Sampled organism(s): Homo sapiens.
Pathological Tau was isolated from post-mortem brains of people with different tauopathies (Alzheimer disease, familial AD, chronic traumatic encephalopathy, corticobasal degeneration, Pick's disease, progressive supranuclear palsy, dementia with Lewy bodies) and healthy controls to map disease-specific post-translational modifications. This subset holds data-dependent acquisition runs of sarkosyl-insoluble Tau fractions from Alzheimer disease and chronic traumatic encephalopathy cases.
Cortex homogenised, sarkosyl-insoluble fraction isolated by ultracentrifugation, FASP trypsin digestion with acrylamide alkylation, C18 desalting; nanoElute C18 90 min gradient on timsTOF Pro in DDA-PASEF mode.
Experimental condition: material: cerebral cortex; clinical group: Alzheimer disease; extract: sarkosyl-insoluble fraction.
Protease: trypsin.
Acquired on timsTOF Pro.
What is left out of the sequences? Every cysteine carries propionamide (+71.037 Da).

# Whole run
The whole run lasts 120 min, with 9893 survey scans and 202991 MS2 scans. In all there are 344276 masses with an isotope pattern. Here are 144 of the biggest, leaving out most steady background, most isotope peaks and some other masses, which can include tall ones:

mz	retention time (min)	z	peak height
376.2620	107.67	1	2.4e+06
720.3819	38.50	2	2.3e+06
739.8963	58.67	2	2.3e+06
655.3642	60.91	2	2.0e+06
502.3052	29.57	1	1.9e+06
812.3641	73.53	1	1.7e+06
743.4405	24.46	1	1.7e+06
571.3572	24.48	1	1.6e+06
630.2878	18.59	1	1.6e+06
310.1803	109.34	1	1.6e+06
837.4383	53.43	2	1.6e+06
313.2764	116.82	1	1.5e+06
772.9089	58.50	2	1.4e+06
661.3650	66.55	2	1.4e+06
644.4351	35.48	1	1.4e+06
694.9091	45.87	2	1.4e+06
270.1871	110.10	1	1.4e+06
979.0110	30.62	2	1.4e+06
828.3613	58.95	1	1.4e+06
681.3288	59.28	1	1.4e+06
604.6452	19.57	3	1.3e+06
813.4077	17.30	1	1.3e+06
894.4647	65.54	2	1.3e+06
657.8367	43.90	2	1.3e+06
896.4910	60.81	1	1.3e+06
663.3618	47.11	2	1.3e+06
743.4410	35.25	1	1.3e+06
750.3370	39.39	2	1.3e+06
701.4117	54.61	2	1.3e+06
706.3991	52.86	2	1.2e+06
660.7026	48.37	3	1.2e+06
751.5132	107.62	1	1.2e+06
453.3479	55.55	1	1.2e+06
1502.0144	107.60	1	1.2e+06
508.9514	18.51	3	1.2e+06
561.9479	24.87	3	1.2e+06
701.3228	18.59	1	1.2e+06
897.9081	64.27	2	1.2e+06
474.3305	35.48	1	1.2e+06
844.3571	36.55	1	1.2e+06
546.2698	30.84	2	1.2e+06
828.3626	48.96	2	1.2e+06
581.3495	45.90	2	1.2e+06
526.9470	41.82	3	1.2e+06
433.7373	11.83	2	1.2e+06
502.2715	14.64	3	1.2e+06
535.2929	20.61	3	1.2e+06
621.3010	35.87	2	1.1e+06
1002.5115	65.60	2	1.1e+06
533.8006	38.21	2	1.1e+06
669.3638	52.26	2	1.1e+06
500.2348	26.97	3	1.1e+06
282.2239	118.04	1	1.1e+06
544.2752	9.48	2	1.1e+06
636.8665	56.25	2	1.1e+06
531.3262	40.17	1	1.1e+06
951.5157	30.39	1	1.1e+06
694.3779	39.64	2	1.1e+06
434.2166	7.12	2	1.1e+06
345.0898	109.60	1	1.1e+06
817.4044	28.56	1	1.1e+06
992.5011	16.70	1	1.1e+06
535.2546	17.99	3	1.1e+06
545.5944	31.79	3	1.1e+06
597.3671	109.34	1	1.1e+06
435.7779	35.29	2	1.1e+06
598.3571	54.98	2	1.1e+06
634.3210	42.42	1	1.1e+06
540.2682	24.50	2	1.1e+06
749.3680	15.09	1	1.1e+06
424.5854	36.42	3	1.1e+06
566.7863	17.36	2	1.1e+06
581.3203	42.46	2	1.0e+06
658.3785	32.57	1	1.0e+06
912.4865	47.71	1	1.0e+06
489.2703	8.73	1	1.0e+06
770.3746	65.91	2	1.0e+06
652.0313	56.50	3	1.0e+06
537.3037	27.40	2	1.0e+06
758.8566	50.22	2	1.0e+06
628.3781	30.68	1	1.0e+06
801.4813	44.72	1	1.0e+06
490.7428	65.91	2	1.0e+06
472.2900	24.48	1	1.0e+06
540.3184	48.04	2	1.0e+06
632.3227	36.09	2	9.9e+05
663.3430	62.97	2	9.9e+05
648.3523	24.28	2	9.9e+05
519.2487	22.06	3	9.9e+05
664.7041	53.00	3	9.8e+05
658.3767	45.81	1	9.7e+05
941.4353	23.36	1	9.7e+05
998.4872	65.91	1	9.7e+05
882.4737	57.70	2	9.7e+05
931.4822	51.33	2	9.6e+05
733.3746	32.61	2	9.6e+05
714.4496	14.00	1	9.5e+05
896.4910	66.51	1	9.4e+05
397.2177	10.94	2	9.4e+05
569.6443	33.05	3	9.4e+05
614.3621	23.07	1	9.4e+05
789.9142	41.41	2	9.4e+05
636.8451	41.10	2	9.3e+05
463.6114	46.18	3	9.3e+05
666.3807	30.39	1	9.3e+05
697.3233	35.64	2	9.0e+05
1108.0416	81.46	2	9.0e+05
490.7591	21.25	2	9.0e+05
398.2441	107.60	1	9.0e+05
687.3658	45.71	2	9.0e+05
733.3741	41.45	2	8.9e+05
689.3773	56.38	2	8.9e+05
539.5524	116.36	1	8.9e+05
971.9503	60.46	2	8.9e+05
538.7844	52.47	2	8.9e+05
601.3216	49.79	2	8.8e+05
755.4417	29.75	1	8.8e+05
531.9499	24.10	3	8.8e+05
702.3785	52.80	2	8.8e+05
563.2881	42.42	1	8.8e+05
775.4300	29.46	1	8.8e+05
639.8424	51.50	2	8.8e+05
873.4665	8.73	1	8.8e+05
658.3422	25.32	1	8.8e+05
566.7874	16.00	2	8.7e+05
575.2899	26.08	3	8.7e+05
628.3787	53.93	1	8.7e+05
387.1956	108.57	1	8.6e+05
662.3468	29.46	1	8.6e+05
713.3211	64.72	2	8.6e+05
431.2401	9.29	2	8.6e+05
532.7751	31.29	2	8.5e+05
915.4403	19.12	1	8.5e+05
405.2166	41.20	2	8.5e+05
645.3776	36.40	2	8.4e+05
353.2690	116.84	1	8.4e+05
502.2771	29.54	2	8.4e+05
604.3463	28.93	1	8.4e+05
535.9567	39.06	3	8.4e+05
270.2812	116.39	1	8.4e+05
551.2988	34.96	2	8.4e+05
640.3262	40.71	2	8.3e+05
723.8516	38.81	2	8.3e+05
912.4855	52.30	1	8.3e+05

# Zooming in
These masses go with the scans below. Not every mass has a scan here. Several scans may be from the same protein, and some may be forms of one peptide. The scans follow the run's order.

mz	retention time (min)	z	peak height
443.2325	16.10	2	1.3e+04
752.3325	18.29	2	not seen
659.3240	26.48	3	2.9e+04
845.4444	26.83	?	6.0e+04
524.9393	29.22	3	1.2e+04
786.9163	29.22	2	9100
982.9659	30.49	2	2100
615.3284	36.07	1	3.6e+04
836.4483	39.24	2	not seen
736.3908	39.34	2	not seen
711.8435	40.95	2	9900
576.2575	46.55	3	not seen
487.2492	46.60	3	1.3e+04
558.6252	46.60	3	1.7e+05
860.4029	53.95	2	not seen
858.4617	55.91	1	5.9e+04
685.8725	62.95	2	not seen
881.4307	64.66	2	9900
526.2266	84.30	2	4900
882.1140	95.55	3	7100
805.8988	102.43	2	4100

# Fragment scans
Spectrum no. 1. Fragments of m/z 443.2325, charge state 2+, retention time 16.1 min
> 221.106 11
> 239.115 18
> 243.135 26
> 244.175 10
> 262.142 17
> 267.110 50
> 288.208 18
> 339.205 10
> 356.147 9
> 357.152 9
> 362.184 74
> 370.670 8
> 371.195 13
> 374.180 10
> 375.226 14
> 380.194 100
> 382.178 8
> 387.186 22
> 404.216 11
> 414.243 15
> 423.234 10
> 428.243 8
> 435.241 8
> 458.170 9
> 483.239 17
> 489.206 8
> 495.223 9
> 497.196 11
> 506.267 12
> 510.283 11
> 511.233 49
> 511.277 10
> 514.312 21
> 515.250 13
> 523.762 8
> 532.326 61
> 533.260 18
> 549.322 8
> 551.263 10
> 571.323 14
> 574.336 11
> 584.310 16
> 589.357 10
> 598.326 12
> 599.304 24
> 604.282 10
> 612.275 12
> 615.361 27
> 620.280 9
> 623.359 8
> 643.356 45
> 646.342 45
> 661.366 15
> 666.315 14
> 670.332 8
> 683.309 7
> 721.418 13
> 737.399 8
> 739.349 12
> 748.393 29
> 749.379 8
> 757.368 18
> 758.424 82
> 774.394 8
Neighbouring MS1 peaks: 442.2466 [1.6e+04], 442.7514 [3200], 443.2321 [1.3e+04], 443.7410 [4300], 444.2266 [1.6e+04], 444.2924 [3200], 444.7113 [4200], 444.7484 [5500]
What it could be: {"HELMLDK": "99%"}
Protein: Acid ceramidase (ASAH1, Q13510)
Fragment ions:
mz,ion
262.142,y2
375.226,y3
506.267,y4
748.393,y6
267.110,b2
380.194,b3
511.233,b4
739.349,b6
362.184,b3-H2O
239.115,a2
483.239,a4

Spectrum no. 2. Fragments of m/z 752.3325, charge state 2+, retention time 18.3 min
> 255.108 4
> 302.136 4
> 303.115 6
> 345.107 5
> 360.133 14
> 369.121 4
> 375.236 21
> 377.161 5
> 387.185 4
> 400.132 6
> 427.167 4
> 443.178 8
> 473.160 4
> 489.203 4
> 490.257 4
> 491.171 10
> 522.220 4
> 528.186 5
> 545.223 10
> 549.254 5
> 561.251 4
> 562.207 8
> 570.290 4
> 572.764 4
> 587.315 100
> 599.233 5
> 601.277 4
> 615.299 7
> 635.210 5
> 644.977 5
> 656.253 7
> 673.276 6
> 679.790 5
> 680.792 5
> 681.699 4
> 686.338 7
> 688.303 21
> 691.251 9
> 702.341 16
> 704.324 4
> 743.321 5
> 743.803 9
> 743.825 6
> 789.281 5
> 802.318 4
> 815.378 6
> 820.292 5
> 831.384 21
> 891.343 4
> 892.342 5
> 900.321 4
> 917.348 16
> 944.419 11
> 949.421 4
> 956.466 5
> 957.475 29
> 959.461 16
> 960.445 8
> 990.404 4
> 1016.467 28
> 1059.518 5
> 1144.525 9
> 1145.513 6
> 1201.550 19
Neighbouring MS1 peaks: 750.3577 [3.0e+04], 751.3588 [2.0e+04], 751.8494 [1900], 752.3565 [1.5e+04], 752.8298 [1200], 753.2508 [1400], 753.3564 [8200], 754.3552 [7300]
What it could be: {"GACGQGQEDPN(+0.98)SLR": "98%"}
Protein: Serine protease HTRA1 (HTRA1, Q92743)
Fragment ions:
mz,ion
375.236,y3
490.257,y4
587.315,y5
702.341,y6
831.384,y7
959.461,y8
1016.467,y9
1144.525,y10
572.764,y10++
1201.550,y11
601.277,y11++
688.303,y12++
303.115,b3
360.133,b4
545.223,b6
673.276,b7
802.318,b8
917.348,b9
570.290,y5-NH3
679.790,y12-NH3++
528.186,b6-NH3
656.253,b7-NH3
900.321,b9-NH3
743.321,precursor-H2O++
743.825,precursor-NH3++

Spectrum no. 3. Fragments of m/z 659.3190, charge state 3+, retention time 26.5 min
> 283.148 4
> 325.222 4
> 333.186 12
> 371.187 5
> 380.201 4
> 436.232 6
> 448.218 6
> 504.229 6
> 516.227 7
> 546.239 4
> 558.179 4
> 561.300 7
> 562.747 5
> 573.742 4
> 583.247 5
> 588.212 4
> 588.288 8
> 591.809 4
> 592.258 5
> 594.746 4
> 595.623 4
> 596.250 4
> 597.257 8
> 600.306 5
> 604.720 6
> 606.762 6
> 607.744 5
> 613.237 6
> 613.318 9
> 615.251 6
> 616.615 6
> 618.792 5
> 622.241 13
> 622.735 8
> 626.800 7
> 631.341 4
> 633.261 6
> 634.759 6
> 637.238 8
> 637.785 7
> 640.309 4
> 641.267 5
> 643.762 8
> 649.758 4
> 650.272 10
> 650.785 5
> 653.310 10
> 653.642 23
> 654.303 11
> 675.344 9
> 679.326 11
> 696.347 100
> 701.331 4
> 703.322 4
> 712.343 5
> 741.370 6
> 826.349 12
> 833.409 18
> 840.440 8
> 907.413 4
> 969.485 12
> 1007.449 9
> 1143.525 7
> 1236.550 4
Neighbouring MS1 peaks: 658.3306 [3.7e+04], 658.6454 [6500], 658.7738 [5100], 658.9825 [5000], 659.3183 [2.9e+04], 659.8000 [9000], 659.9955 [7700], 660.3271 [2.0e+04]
What it could be: {"KPVCNQVECHPYFNR": "99%"}
Protein: Aldo-keto reductase family 1 member C3 (AKR1C3, P42330)
Fragment ions:
mz,ion
436.232,y3
696.347,y5
833.409,y6
1007.449,y7
504.229,y7++
826.349,y12++
616.615,y14+++
325.222,b3
613.318,b5
741.370,b6
371.187,b6++
840.440,b7
969.485,b8
1143.525,b9
679.326,y5-NH3
653.310,precursor-H2O+++
653.642,precursor-NH3+++
516.227,int(VCNQ)
712.343,int(PVCNQV)

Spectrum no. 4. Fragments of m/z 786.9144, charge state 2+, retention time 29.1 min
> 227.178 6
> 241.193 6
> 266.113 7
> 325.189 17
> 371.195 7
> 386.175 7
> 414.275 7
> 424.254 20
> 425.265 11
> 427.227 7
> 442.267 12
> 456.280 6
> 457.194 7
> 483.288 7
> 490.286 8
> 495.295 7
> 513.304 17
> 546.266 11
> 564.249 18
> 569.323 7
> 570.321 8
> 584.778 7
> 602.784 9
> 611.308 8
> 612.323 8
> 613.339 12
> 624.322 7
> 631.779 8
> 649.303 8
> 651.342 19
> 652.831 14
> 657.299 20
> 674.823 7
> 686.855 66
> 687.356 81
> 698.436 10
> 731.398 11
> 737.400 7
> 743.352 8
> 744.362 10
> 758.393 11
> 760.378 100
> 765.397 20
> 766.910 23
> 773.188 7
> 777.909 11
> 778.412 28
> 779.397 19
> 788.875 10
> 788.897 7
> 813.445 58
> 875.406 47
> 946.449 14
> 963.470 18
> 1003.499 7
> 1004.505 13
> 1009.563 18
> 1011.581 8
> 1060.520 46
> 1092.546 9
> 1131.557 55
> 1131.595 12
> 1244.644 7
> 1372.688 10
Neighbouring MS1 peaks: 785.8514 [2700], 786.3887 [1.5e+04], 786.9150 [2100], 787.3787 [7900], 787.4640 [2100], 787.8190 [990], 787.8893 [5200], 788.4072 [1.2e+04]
What it could be: {"TVAGLAGKDPVQCSR": "99%"}
Protein: Parkinson disease protein 7 (PARK7, Q99497)
Fragment ions:
mz,ion
760.378,y6
875.406,y7
1003.499,y8
1060.520,y9
1131.557,y10
1244.644,y11
651.342,y12++
1372.688,y13
686.855,y13++
442.267,b5
513.304,b6
570.321,b7
813.445,b9
1009.563,b11
569.323,b12++
743.352,y6-NH3
424.254,b5-H2O
495.295,b6-H2O
777.909,precursor-H2O++
325.189,int(PVQ)
687.356,y13++ isotope

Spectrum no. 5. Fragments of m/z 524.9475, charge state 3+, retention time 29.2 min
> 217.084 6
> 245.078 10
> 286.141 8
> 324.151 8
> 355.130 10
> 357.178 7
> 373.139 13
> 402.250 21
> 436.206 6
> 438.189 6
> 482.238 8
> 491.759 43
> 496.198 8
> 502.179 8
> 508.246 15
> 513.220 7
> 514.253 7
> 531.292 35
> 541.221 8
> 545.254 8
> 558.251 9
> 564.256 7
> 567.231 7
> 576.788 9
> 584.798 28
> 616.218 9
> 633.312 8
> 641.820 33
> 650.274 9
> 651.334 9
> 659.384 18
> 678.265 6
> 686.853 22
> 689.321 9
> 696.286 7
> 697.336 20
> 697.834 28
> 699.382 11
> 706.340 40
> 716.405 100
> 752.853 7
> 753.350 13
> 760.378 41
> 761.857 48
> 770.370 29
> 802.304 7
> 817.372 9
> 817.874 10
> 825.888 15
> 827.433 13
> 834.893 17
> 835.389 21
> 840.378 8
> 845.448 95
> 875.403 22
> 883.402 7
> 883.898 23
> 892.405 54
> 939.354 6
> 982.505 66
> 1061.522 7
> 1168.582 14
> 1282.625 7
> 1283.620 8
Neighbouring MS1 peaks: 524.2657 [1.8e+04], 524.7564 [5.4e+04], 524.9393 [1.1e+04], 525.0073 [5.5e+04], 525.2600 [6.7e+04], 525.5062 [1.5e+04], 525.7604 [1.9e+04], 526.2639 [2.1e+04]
Same neutral mass as scan 4, at another charge and at about the same time. The peaks in common include scan 4's y6, y7, y12++ and y13++.
What it could be: {"TVAGLAGKDPVQCSR": "90%"}
Protein: Parkinson disease protein 7 (PARK7, Q99497)
Fragment ions:
mz,ion
564.256,y4
760.378,y6
875.403,y7
651.334,y12++
686.853,y13++

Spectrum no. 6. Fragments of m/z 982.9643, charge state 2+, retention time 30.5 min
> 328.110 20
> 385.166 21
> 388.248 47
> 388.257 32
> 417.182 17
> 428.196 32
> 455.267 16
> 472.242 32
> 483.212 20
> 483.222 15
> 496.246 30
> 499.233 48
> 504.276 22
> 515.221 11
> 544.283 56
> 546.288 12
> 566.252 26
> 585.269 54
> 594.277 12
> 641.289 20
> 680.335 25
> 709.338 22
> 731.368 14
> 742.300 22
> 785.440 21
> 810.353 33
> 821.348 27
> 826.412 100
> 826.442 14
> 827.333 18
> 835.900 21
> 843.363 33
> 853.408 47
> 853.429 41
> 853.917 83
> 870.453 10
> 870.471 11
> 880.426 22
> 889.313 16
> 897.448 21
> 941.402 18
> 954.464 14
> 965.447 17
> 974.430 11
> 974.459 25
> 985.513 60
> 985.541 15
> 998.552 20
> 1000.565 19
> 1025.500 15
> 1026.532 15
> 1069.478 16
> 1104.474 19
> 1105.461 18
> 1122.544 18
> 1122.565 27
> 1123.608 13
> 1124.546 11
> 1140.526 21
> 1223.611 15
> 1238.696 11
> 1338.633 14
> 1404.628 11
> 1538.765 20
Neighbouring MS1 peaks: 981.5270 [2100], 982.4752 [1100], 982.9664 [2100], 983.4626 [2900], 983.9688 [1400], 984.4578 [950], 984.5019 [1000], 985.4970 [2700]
What it could be: {"QMPAAQDTPGAAPGQPGAGSR": "95%"}
Protein: Regulator of G-protein signaling 20 (RGS20, O76081)
Fragment ions:
mz,ion
544.283,y6
826.412,y9
897.448,y10
1025.500,y12
1122.565,y13
1223.611,y14
1338.633,y15
853.408,y19++
428.196,b4
499.233,b5
843.363,b8
880.426,y10-NH3
1404.628,b15-NH3
974.459,precursor-NH3++
853.917,y19++ isotope

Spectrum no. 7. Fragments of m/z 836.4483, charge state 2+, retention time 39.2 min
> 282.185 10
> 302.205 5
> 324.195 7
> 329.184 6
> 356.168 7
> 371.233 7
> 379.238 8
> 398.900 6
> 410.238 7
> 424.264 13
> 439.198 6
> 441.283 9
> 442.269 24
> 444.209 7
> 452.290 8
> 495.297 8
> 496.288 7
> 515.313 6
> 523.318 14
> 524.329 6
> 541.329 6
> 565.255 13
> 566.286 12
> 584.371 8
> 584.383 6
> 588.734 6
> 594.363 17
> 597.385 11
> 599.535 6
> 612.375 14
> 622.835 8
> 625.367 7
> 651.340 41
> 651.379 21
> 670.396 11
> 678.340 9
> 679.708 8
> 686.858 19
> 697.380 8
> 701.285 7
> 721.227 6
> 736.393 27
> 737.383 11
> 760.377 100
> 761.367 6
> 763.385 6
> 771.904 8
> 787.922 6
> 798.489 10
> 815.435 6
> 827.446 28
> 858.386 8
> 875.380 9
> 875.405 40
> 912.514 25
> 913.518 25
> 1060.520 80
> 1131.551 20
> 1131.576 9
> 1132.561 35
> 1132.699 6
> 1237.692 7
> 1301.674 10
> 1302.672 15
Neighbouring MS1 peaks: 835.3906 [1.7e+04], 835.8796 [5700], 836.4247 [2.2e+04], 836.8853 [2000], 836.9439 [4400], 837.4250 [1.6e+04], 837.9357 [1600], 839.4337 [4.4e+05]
Against scan 5, the neutral mass is about 99.06 Da heavier. The peaks in common include that scan's y6, y7, y12++ and y13++.
What it could be: {"VTVAGLAGKDPVQCSR": "99%"}
Protein: Parkinson disease protein 7 (PARK7, Q99497)
Fragment ions:
mz,ion
760.377,y6
875.405,y7
1060.520,y9
1131.551,y10
566.286,y10++
622.835,y11++
1301.674,y12
651.340,y12++
686.858,y13++
736.393,y14++
371.233,b4
541.329,b6
612.375,b7
912.514,b10
858.386,y7-NH3
678.340,y13-NH3++
282.185,b3-H2O
410.238,b5-H2O
523.318,b6-H2O
594.363,b7-H2O
651.379,b8-H2O
496.288,b11-H2O++
584.383,a7
827.446,precursor-H2O++
329.184,int(TVAG)
913.518,b10 isotope
1302.672,y12 isotope

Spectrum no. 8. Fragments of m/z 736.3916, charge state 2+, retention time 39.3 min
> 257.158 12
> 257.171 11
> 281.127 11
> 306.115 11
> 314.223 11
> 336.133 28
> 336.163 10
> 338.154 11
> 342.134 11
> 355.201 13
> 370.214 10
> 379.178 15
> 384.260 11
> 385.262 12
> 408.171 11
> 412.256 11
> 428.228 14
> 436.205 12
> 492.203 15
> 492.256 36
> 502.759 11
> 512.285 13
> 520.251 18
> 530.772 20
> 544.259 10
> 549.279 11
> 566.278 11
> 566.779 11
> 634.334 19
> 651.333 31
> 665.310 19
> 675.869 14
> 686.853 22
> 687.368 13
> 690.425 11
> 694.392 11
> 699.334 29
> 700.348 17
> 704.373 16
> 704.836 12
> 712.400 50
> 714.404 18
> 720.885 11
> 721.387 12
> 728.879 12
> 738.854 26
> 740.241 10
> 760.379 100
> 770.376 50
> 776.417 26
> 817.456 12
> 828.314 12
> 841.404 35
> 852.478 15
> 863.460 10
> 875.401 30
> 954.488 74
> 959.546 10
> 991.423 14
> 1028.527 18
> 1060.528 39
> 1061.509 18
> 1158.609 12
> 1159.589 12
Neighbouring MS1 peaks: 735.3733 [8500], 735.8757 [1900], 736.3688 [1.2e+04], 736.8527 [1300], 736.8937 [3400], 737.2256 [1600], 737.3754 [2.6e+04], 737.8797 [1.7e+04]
Relative to scan 4, the neutral mass is about 101.05 Da lighter. Shared peaks include scan 4's y6, y7, y9, y12++ and y13++. Moved by the same mass: that scan's b6 to 412.256 (b5 here), b9 to 712.400 (b8 here).
What it could be: {"VAGLAGKDPVQCSR": "99%"}
Protein: Parkinson disease protein 7 (PARK7, Q99497)
Fragment ions:
mz,ion
436.205,y3
760.379,y6
875.401,y7
1060.528,y9
530.772,y9++
566.278,y10++
651.333,y12++
686.853,y13++
412.256,b5
712.400,b8
694.392,b8-H2O
384.260,a5
566.779,y10++ isotope

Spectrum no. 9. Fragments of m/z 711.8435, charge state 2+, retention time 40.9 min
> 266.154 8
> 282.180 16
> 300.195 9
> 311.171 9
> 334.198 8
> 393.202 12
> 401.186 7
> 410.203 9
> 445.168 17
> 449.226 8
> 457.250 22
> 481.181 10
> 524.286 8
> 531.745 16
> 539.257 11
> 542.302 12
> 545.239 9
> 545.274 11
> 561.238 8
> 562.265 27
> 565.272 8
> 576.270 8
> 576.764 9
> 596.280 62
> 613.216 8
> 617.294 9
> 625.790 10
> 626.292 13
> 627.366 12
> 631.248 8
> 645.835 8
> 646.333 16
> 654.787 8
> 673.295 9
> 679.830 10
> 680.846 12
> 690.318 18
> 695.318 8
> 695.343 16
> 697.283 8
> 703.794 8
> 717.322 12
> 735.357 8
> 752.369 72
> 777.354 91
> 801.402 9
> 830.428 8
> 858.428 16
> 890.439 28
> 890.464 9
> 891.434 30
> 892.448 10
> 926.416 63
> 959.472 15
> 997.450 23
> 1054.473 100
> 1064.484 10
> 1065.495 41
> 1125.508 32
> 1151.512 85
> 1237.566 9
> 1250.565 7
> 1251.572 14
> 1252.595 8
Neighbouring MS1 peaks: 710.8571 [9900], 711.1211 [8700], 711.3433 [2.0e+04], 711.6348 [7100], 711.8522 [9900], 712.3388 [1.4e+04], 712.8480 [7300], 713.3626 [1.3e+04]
What it could be: {"TAVSCLSQNDWK": "99%"}
Protein: DCN1-like protein 1 (DCUN1D1, Q96GG9)
Fragment ions:
mz,ion
562.265,y4
690.318,y5
777.354,y6
890.439,y7
1064.484,y8
1151.512,y9
576.270,y9++
1250.565,y10
625.790,y10++
646.333,b6
545.239,y4-NH3
673.295,y5-NH3
617.294,y10-NH3++
445.168,int(SQND)
626.292,y10++ isotope
891.434,y7 isotope

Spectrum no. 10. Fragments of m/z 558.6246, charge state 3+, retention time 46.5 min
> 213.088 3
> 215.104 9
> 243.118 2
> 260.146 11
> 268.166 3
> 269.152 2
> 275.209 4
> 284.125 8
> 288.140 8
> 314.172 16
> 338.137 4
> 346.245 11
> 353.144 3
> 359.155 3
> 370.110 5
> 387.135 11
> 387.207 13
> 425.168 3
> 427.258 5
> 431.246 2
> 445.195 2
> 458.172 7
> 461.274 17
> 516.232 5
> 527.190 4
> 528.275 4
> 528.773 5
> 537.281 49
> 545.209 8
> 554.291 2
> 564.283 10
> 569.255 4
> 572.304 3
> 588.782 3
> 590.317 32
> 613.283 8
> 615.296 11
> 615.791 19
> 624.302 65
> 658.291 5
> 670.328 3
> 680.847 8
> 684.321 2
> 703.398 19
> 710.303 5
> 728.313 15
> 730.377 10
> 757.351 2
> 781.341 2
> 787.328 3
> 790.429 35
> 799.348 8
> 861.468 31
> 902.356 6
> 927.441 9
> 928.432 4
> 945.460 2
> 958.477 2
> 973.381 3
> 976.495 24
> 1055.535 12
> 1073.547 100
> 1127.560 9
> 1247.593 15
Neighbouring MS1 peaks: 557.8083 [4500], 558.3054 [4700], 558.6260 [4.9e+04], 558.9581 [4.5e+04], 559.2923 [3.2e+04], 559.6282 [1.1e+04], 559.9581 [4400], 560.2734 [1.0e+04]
What it could be: {"DVVICPDASLEDAKK": "99%"}
Protein: Parkinson disease protein 7 (PARK7, Q99497)
Fragment ions:
mz,ion
275.209,y2
346.245,y3
461.274,y4
590.317,y5
703.398,y6
790.429,y7
861.468,y8
431.246,y8++
976.495,y9
1073.547,y10
537.281,y10++
1247.593,y11
624.302,y11++
680.847,y12++
730.377,y13++
215.104,b2
314.172,b3
427.258,b4
572.304,y5-H2O
387.207,y7-NH3++
958.477,y9-H2O
1055.535,y10-H2O
528.275,y10-H2O++
528.773,y10-NH3++
615.296,y11-H2O++
615.791,y11-NH3++
213.088,int(PD)
260.146,int(IC-CO)
284.125,int(PDA)
288.140,int(IC)
387.135,int(CPD)
445.195,int(SLED)
458.172,int(CPDA)
613.283,int(PDASLE)

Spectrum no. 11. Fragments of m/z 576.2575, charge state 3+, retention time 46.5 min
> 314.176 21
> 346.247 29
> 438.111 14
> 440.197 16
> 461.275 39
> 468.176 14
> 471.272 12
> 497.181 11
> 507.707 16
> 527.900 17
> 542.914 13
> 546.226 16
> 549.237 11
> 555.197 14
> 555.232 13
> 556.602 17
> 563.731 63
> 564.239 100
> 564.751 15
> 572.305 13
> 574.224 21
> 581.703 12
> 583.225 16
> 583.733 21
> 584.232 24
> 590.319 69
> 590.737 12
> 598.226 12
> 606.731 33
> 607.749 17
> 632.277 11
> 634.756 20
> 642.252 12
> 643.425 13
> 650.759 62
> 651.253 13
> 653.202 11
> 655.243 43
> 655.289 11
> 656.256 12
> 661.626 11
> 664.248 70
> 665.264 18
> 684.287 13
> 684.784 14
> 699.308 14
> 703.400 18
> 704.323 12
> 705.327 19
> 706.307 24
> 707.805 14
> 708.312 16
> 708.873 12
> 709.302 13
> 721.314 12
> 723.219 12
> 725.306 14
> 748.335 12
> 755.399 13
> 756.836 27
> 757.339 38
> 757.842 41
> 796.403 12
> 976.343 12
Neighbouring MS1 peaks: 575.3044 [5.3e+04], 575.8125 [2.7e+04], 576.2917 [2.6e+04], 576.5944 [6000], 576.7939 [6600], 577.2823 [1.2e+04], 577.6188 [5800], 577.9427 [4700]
Relative to scan 10, this peptide measures about 52.90 Da heavier. Shared peaks include scan 10's b3, y3, y4, y5 and y6. Shifted by that mass, divided by the ion's charge: scan 10's y10++ to 563.731, y11++ to 650.759, y13++ to 756.836.
What it could be: {"DVVICPDASLEDAKK plus an iron(III) ion in place of three protons (+52.911 Da), site not determined": "90%"}
Protein: Parkinson disease protein 7 (PARK7, Q99497)
Fragment ions:
mz,ion
346.247,y3
461.275,y4
590.319,y5
703.400,y6
563.731,y10++
650.759,y11++
756.836,y13++
314.176,b3
572.305,y5-H2O
642.252,y11-NH3++
757.339,y13++ isotope
757.842,y13++ 2nd isotope

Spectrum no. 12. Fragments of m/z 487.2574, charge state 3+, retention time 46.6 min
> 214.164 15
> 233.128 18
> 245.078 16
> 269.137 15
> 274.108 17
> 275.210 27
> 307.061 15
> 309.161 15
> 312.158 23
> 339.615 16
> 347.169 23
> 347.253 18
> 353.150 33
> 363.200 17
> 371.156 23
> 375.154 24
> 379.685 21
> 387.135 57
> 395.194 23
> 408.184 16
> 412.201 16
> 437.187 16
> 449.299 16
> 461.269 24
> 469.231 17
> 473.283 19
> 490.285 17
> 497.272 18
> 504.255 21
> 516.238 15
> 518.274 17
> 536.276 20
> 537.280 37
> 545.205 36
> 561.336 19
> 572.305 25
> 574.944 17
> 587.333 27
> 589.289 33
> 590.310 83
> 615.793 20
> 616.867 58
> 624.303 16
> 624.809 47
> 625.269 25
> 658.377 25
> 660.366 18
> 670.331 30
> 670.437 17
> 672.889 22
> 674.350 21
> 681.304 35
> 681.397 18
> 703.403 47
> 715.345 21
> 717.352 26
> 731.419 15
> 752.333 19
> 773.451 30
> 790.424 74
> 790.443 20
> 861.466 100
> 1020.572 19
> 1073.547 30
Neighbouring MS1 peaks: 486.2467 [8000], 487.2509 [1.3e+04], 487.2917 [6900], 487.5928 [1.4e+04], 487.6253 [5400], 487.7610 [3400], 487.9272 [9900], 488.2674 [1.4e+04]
Relative to scan 10, the neutral mass is about 214.10 Da lighter. The two peak together, so the shorter may have broken off the longer in the ion source. Shared peaks include that scan's y4, y5, y6, y7, y8, y10, y10++ and y11++.
What it could be: {"VICPDASLEDAKK": "99%"}
Protein: Parkinson disease protein 7 (PARK7, Q99497)
Fragment ions:
mz,ion
275.210,y2
461.269,y4
590.310,y5
703.403,y6
790.424,y7
861.466,y8
1073.547,y10
537.280,y10++
624.303,y11++
670.331,b6
572.305,y5-H2O
615.793,y11-NH3++
371.156,int(PDAS)
387.135,int(CPD)

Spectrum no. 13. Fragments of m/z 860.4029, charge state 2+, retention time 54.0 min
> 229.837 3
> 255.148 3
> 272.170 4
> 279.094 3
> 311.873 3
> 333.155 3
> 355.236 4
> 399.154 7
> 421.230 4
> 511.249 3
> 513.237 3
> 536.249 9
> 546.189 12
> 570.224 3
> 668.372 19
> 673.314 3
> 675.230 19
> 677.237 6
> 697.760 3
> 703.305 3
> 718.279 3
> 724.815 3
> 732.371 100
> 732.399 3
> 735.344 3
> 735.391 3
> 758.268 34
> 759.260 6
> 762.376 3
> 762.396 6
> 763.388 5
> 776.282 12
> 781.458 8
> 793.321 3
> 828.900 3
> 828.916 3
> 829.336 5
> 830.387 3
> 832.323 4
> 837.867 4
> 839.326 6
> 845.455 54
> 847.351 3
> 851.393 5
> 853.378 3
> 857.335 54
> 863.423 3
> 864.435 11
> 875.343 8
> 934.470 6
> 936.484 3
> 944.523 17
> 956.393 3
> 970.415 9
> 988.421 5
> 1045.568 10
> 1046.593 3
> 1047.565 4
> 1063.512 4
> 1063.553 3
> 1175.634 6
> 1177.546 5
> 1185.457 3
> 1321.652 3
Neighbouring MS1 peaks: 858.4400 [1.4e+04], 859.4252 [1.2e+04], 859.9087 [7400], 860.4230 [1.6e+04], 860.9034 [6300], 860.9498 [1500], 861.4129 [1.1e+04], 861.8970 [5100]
What it could be: {"(+27.99)-GAEEMETVIPVDVM(+15.99)R": "80%"}
Protein: Parkinson disease protein 7 (PARK7, Q99497), if the peptide is right
Fragment ions:
mz,ion
421.230,y3
536.249,y4
732.371,y6
845.455,y7
944.523,y8
1045.568,y9
546.189,b5
675.230,b6
776.282,b7
875.343,b8
988.421,b9
668.372,y6-CH4SO
781.458,y7-CH4SO
758.268,b7-H2O
857.335,b8-H2O
970.415,b9-H2O
847.351,a8
851.393,precursor-H2O++

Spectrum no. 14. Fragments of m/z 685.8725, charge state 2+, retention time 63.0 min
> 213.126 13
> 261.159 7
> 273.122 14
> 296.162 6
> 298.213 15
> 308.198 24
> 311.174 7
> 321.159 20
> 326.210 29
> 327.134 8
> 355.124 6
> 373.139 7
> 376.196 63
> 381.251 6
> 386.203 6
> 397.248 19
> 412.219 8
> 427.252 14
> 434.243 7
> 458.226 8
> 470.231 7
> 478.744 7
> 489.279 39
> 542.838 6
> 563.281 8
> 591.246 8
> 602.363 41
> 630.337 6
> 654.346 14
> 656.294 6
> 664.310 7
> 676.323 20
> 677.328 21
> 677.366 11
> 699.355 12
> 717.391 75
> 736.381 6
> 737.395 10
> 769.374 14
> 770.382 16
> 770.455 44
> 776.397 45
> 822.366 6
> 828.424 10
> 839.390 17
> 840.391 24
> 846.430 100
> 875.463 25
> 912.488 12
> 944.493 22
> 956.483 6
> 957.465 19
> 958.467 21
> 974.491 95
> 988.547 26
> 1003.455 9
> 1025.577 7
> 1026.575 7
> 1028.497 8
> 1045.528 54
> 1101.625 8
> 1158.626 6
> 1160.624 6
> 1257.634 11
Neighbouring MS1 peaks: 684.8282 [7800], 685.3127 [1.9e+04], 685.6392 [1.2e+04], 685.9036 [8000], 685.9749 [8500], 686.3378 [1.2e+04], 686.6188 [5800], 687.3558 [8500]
What it could be: none found

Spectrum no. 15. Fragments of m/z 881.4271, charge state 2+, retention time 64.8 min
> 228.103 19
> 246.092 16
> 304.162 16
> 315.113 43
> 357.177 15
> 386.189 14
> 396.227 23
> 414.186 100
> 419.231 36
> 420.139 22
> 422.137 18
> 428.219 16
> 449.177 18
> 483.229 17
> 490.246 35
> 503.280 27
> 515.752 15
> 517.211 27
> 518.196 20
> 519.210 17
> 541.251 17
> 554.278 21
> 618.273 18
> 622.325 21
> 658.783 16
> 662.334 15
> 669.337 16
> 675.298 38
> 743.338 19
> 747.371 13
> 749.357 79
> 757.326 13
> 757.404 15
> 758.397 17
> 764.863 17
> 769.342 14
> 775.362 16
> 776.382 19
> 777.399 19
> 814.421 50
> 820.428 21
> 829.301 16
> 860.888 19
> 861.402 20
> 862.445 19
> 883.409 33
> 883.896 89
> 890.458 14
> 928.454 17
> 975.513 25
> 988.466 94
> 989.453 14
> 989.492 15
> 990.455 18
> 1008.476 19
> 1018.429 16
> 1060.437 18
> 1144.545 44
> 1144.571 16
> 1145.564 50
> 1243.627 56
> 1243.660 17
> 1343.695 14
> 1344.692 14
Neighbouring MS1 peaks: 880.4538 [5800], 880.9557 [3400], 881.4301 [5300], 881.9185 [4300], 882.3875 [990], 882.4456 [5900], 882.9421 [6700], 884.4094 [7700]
What it could be: {"ACCVVGVCGPGLWER": "99%"}
Protein: Extracellular superoxide dismutase [Cu-Zn] (SOD3, P08294)
Fragment ions:
mz,ion
304.162,y2
490.246,y3
757.404,y6
814.421,y7
988.466,y8
1144.545,y10
1243.627,y11
622.325,y11++
246.092,b2
420.139,b3
519.210,b4
618.273,b5
675.298,b6

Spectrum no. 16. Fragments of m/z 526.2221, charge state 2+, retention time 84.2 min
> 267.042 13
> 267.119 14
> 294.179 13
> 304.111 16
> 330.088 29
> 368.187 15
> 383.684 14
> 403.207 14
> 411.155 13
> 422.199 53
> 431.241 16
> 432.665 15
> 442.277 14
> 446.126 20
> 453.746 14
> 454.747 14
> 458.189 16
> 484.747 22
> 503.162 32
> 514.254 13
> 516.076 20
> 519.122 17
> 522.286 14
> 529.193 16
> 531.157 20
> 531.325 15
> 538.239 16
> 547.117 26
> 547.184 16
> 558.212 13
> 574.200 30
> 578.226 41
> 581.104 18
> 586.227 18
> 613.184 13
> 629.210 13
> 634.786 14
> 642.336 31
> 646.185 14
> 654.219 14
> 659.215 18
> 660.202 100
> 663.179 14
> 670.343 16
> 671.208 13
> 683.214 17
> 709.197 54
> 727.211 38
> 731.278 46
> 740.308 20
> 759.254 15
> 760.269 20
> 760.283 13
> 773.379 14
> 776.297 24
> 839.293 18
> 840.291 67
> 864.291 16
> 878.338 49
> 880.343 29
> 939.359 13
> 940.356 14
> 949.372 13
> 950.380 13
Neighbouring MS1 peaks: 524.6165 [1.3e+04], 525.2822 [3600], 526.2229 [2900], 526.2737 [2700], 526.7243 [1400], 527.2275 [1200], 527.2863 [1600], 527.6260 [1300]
What it could be: none found

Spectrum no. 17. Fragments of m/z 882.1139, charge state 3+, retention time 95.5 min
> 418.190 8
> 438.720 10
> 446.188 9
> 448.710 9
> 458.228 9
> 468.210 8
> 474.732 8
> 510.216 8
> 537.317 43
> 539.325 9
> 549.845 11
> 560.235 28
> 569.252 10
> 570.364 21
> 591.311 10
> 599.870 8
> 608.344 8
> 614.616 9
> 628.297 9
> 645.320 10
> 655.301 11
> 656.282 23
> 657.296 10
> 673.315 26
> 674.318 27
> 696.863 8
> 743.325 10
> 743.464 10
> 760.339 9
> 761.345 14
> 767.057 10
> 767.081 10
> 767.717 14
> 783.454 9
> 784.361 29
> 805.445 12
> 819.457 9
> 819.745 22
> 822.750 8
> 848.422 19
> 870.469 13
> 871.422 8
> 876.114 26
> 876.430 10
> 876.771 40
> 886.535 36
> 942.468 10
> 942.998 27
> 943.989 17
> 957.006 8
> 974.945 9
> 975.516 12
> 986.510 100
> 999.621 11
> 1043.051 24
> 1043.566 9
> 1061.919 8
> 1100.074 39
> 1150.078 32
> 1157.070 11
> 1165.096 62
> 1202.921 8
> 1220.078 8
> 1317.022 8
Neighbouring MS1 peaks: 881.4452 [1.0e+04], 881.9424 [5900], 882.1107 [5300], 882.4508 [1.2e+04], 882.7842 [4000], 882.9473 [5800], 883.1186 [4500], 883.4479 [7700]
What it could be: {"TSQENISFETMYDVLSTKPVLNK": "90%"}
Protein: Acid ceramidase (ASAH1, Q13510)
Fragment ions:
mz,ion
570.364,y5
886.535,y8
999.621,y9
549.845,y10++
942.998,y16++
986.510,y17++
1043.051,y18++
1100.074,y19++
446.188,b4
560.235,b5
673.315,b6
655.301,b6-H2O
743.325,b7-NH3
418.190,a4
645.320,a6
876.114,precursor-H2O+++
876.430,precursor-NH3+++

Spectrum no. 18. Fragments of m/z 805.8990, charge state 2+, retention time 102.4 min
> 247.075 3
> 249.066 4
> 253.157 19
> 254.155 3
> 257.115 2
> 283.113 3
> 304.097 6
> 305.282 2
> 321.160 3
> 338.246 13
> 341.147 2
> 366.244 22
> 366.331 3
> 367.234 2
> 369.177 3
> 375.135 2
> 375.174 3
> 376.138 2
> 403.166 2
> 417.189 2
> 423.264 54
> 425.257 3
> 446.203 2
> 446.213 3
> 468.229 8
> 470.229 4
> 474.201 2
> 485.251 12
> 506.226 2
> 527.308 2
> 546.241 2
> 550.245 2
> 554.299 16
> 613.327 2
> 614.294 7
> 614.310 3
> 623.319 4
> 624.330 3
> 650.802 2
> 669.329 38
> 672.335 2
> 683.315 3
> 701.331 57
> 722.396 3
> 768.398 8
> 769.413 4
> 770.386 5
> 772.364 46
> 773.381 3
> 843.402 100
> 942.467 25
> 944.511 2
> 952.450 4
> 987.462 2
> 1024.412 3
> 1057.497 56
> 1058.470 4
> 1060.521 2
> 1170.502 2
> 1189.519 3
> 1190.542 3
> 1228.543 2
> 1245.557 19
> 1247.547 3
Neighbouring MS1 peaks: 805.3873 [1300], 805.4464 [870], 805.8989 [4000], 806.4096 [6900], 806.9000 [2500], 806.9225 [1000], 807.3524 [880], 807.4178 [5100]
What it could be: no reliable match

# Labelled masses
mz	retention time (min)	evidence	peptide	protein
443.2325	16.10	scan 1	HELMLDK	ASAH1
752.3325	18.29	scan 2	GACGQGQEDPN(+0.98)SLR	HTRA1
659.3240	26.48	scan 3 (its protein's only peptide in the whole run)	KPVCNQVECHPYFNR	AKR1C3 (rests on one peptide)
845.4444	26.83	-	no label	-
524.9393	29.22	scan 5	TVAGLAGKDPVQCSR	PARK7
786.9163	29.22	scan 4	TVAGLAGKDPVQCSR	PARK7
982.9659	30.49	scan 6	QMPAAQDTPGAAPGQPGAGSR	RGS20
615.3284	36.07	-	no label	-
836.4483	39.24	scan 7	VTVAGLAGKDPVQCSR	PARK7
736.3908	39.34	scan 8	VAGLAGKDPVQCSR	PARK7
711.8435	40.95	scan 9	TAVSCLSQNDWK	DCUN1D1
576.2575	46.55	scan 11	DVVICPDASLEDAKK with an iron(III) ion in place of three protons (+52.911 Da) (unlocalised)	PARK7
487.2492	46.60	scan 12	VICPDASLEDAKK	PARK7
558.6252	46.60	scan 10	DVVICPDASLEDAKK	PARK7
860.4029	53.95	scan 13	(+27.99)-GAEEMETVIPVDVM(+15.99)R (uncertain)	PARK7, if the peptide is right
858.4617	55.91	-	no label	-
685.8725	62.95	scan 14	no label	-
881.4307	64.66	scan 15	ACCVVGVCGPGLWER	SOD3
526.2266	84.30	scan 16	no label	-
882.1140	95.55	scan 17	TSQENISFETMYDVLSTKPVLNK	ASAH1
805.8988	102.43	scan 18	no label	-

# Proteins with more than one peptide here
- Scans 1 and 17: 2 peptides of Acid ceramidase (ASAH1, Q13510). These scans cover residues 63-69 and 344-366 of its 395 residues.
- Scans 4, 5, 7, 8, 10, 11 and 12: 5 peptides of Parkinson disease protein 7 (PARK7, Q99497). These scans cover residues 33-63 of its 189 residues. Scan 13 may belong here too.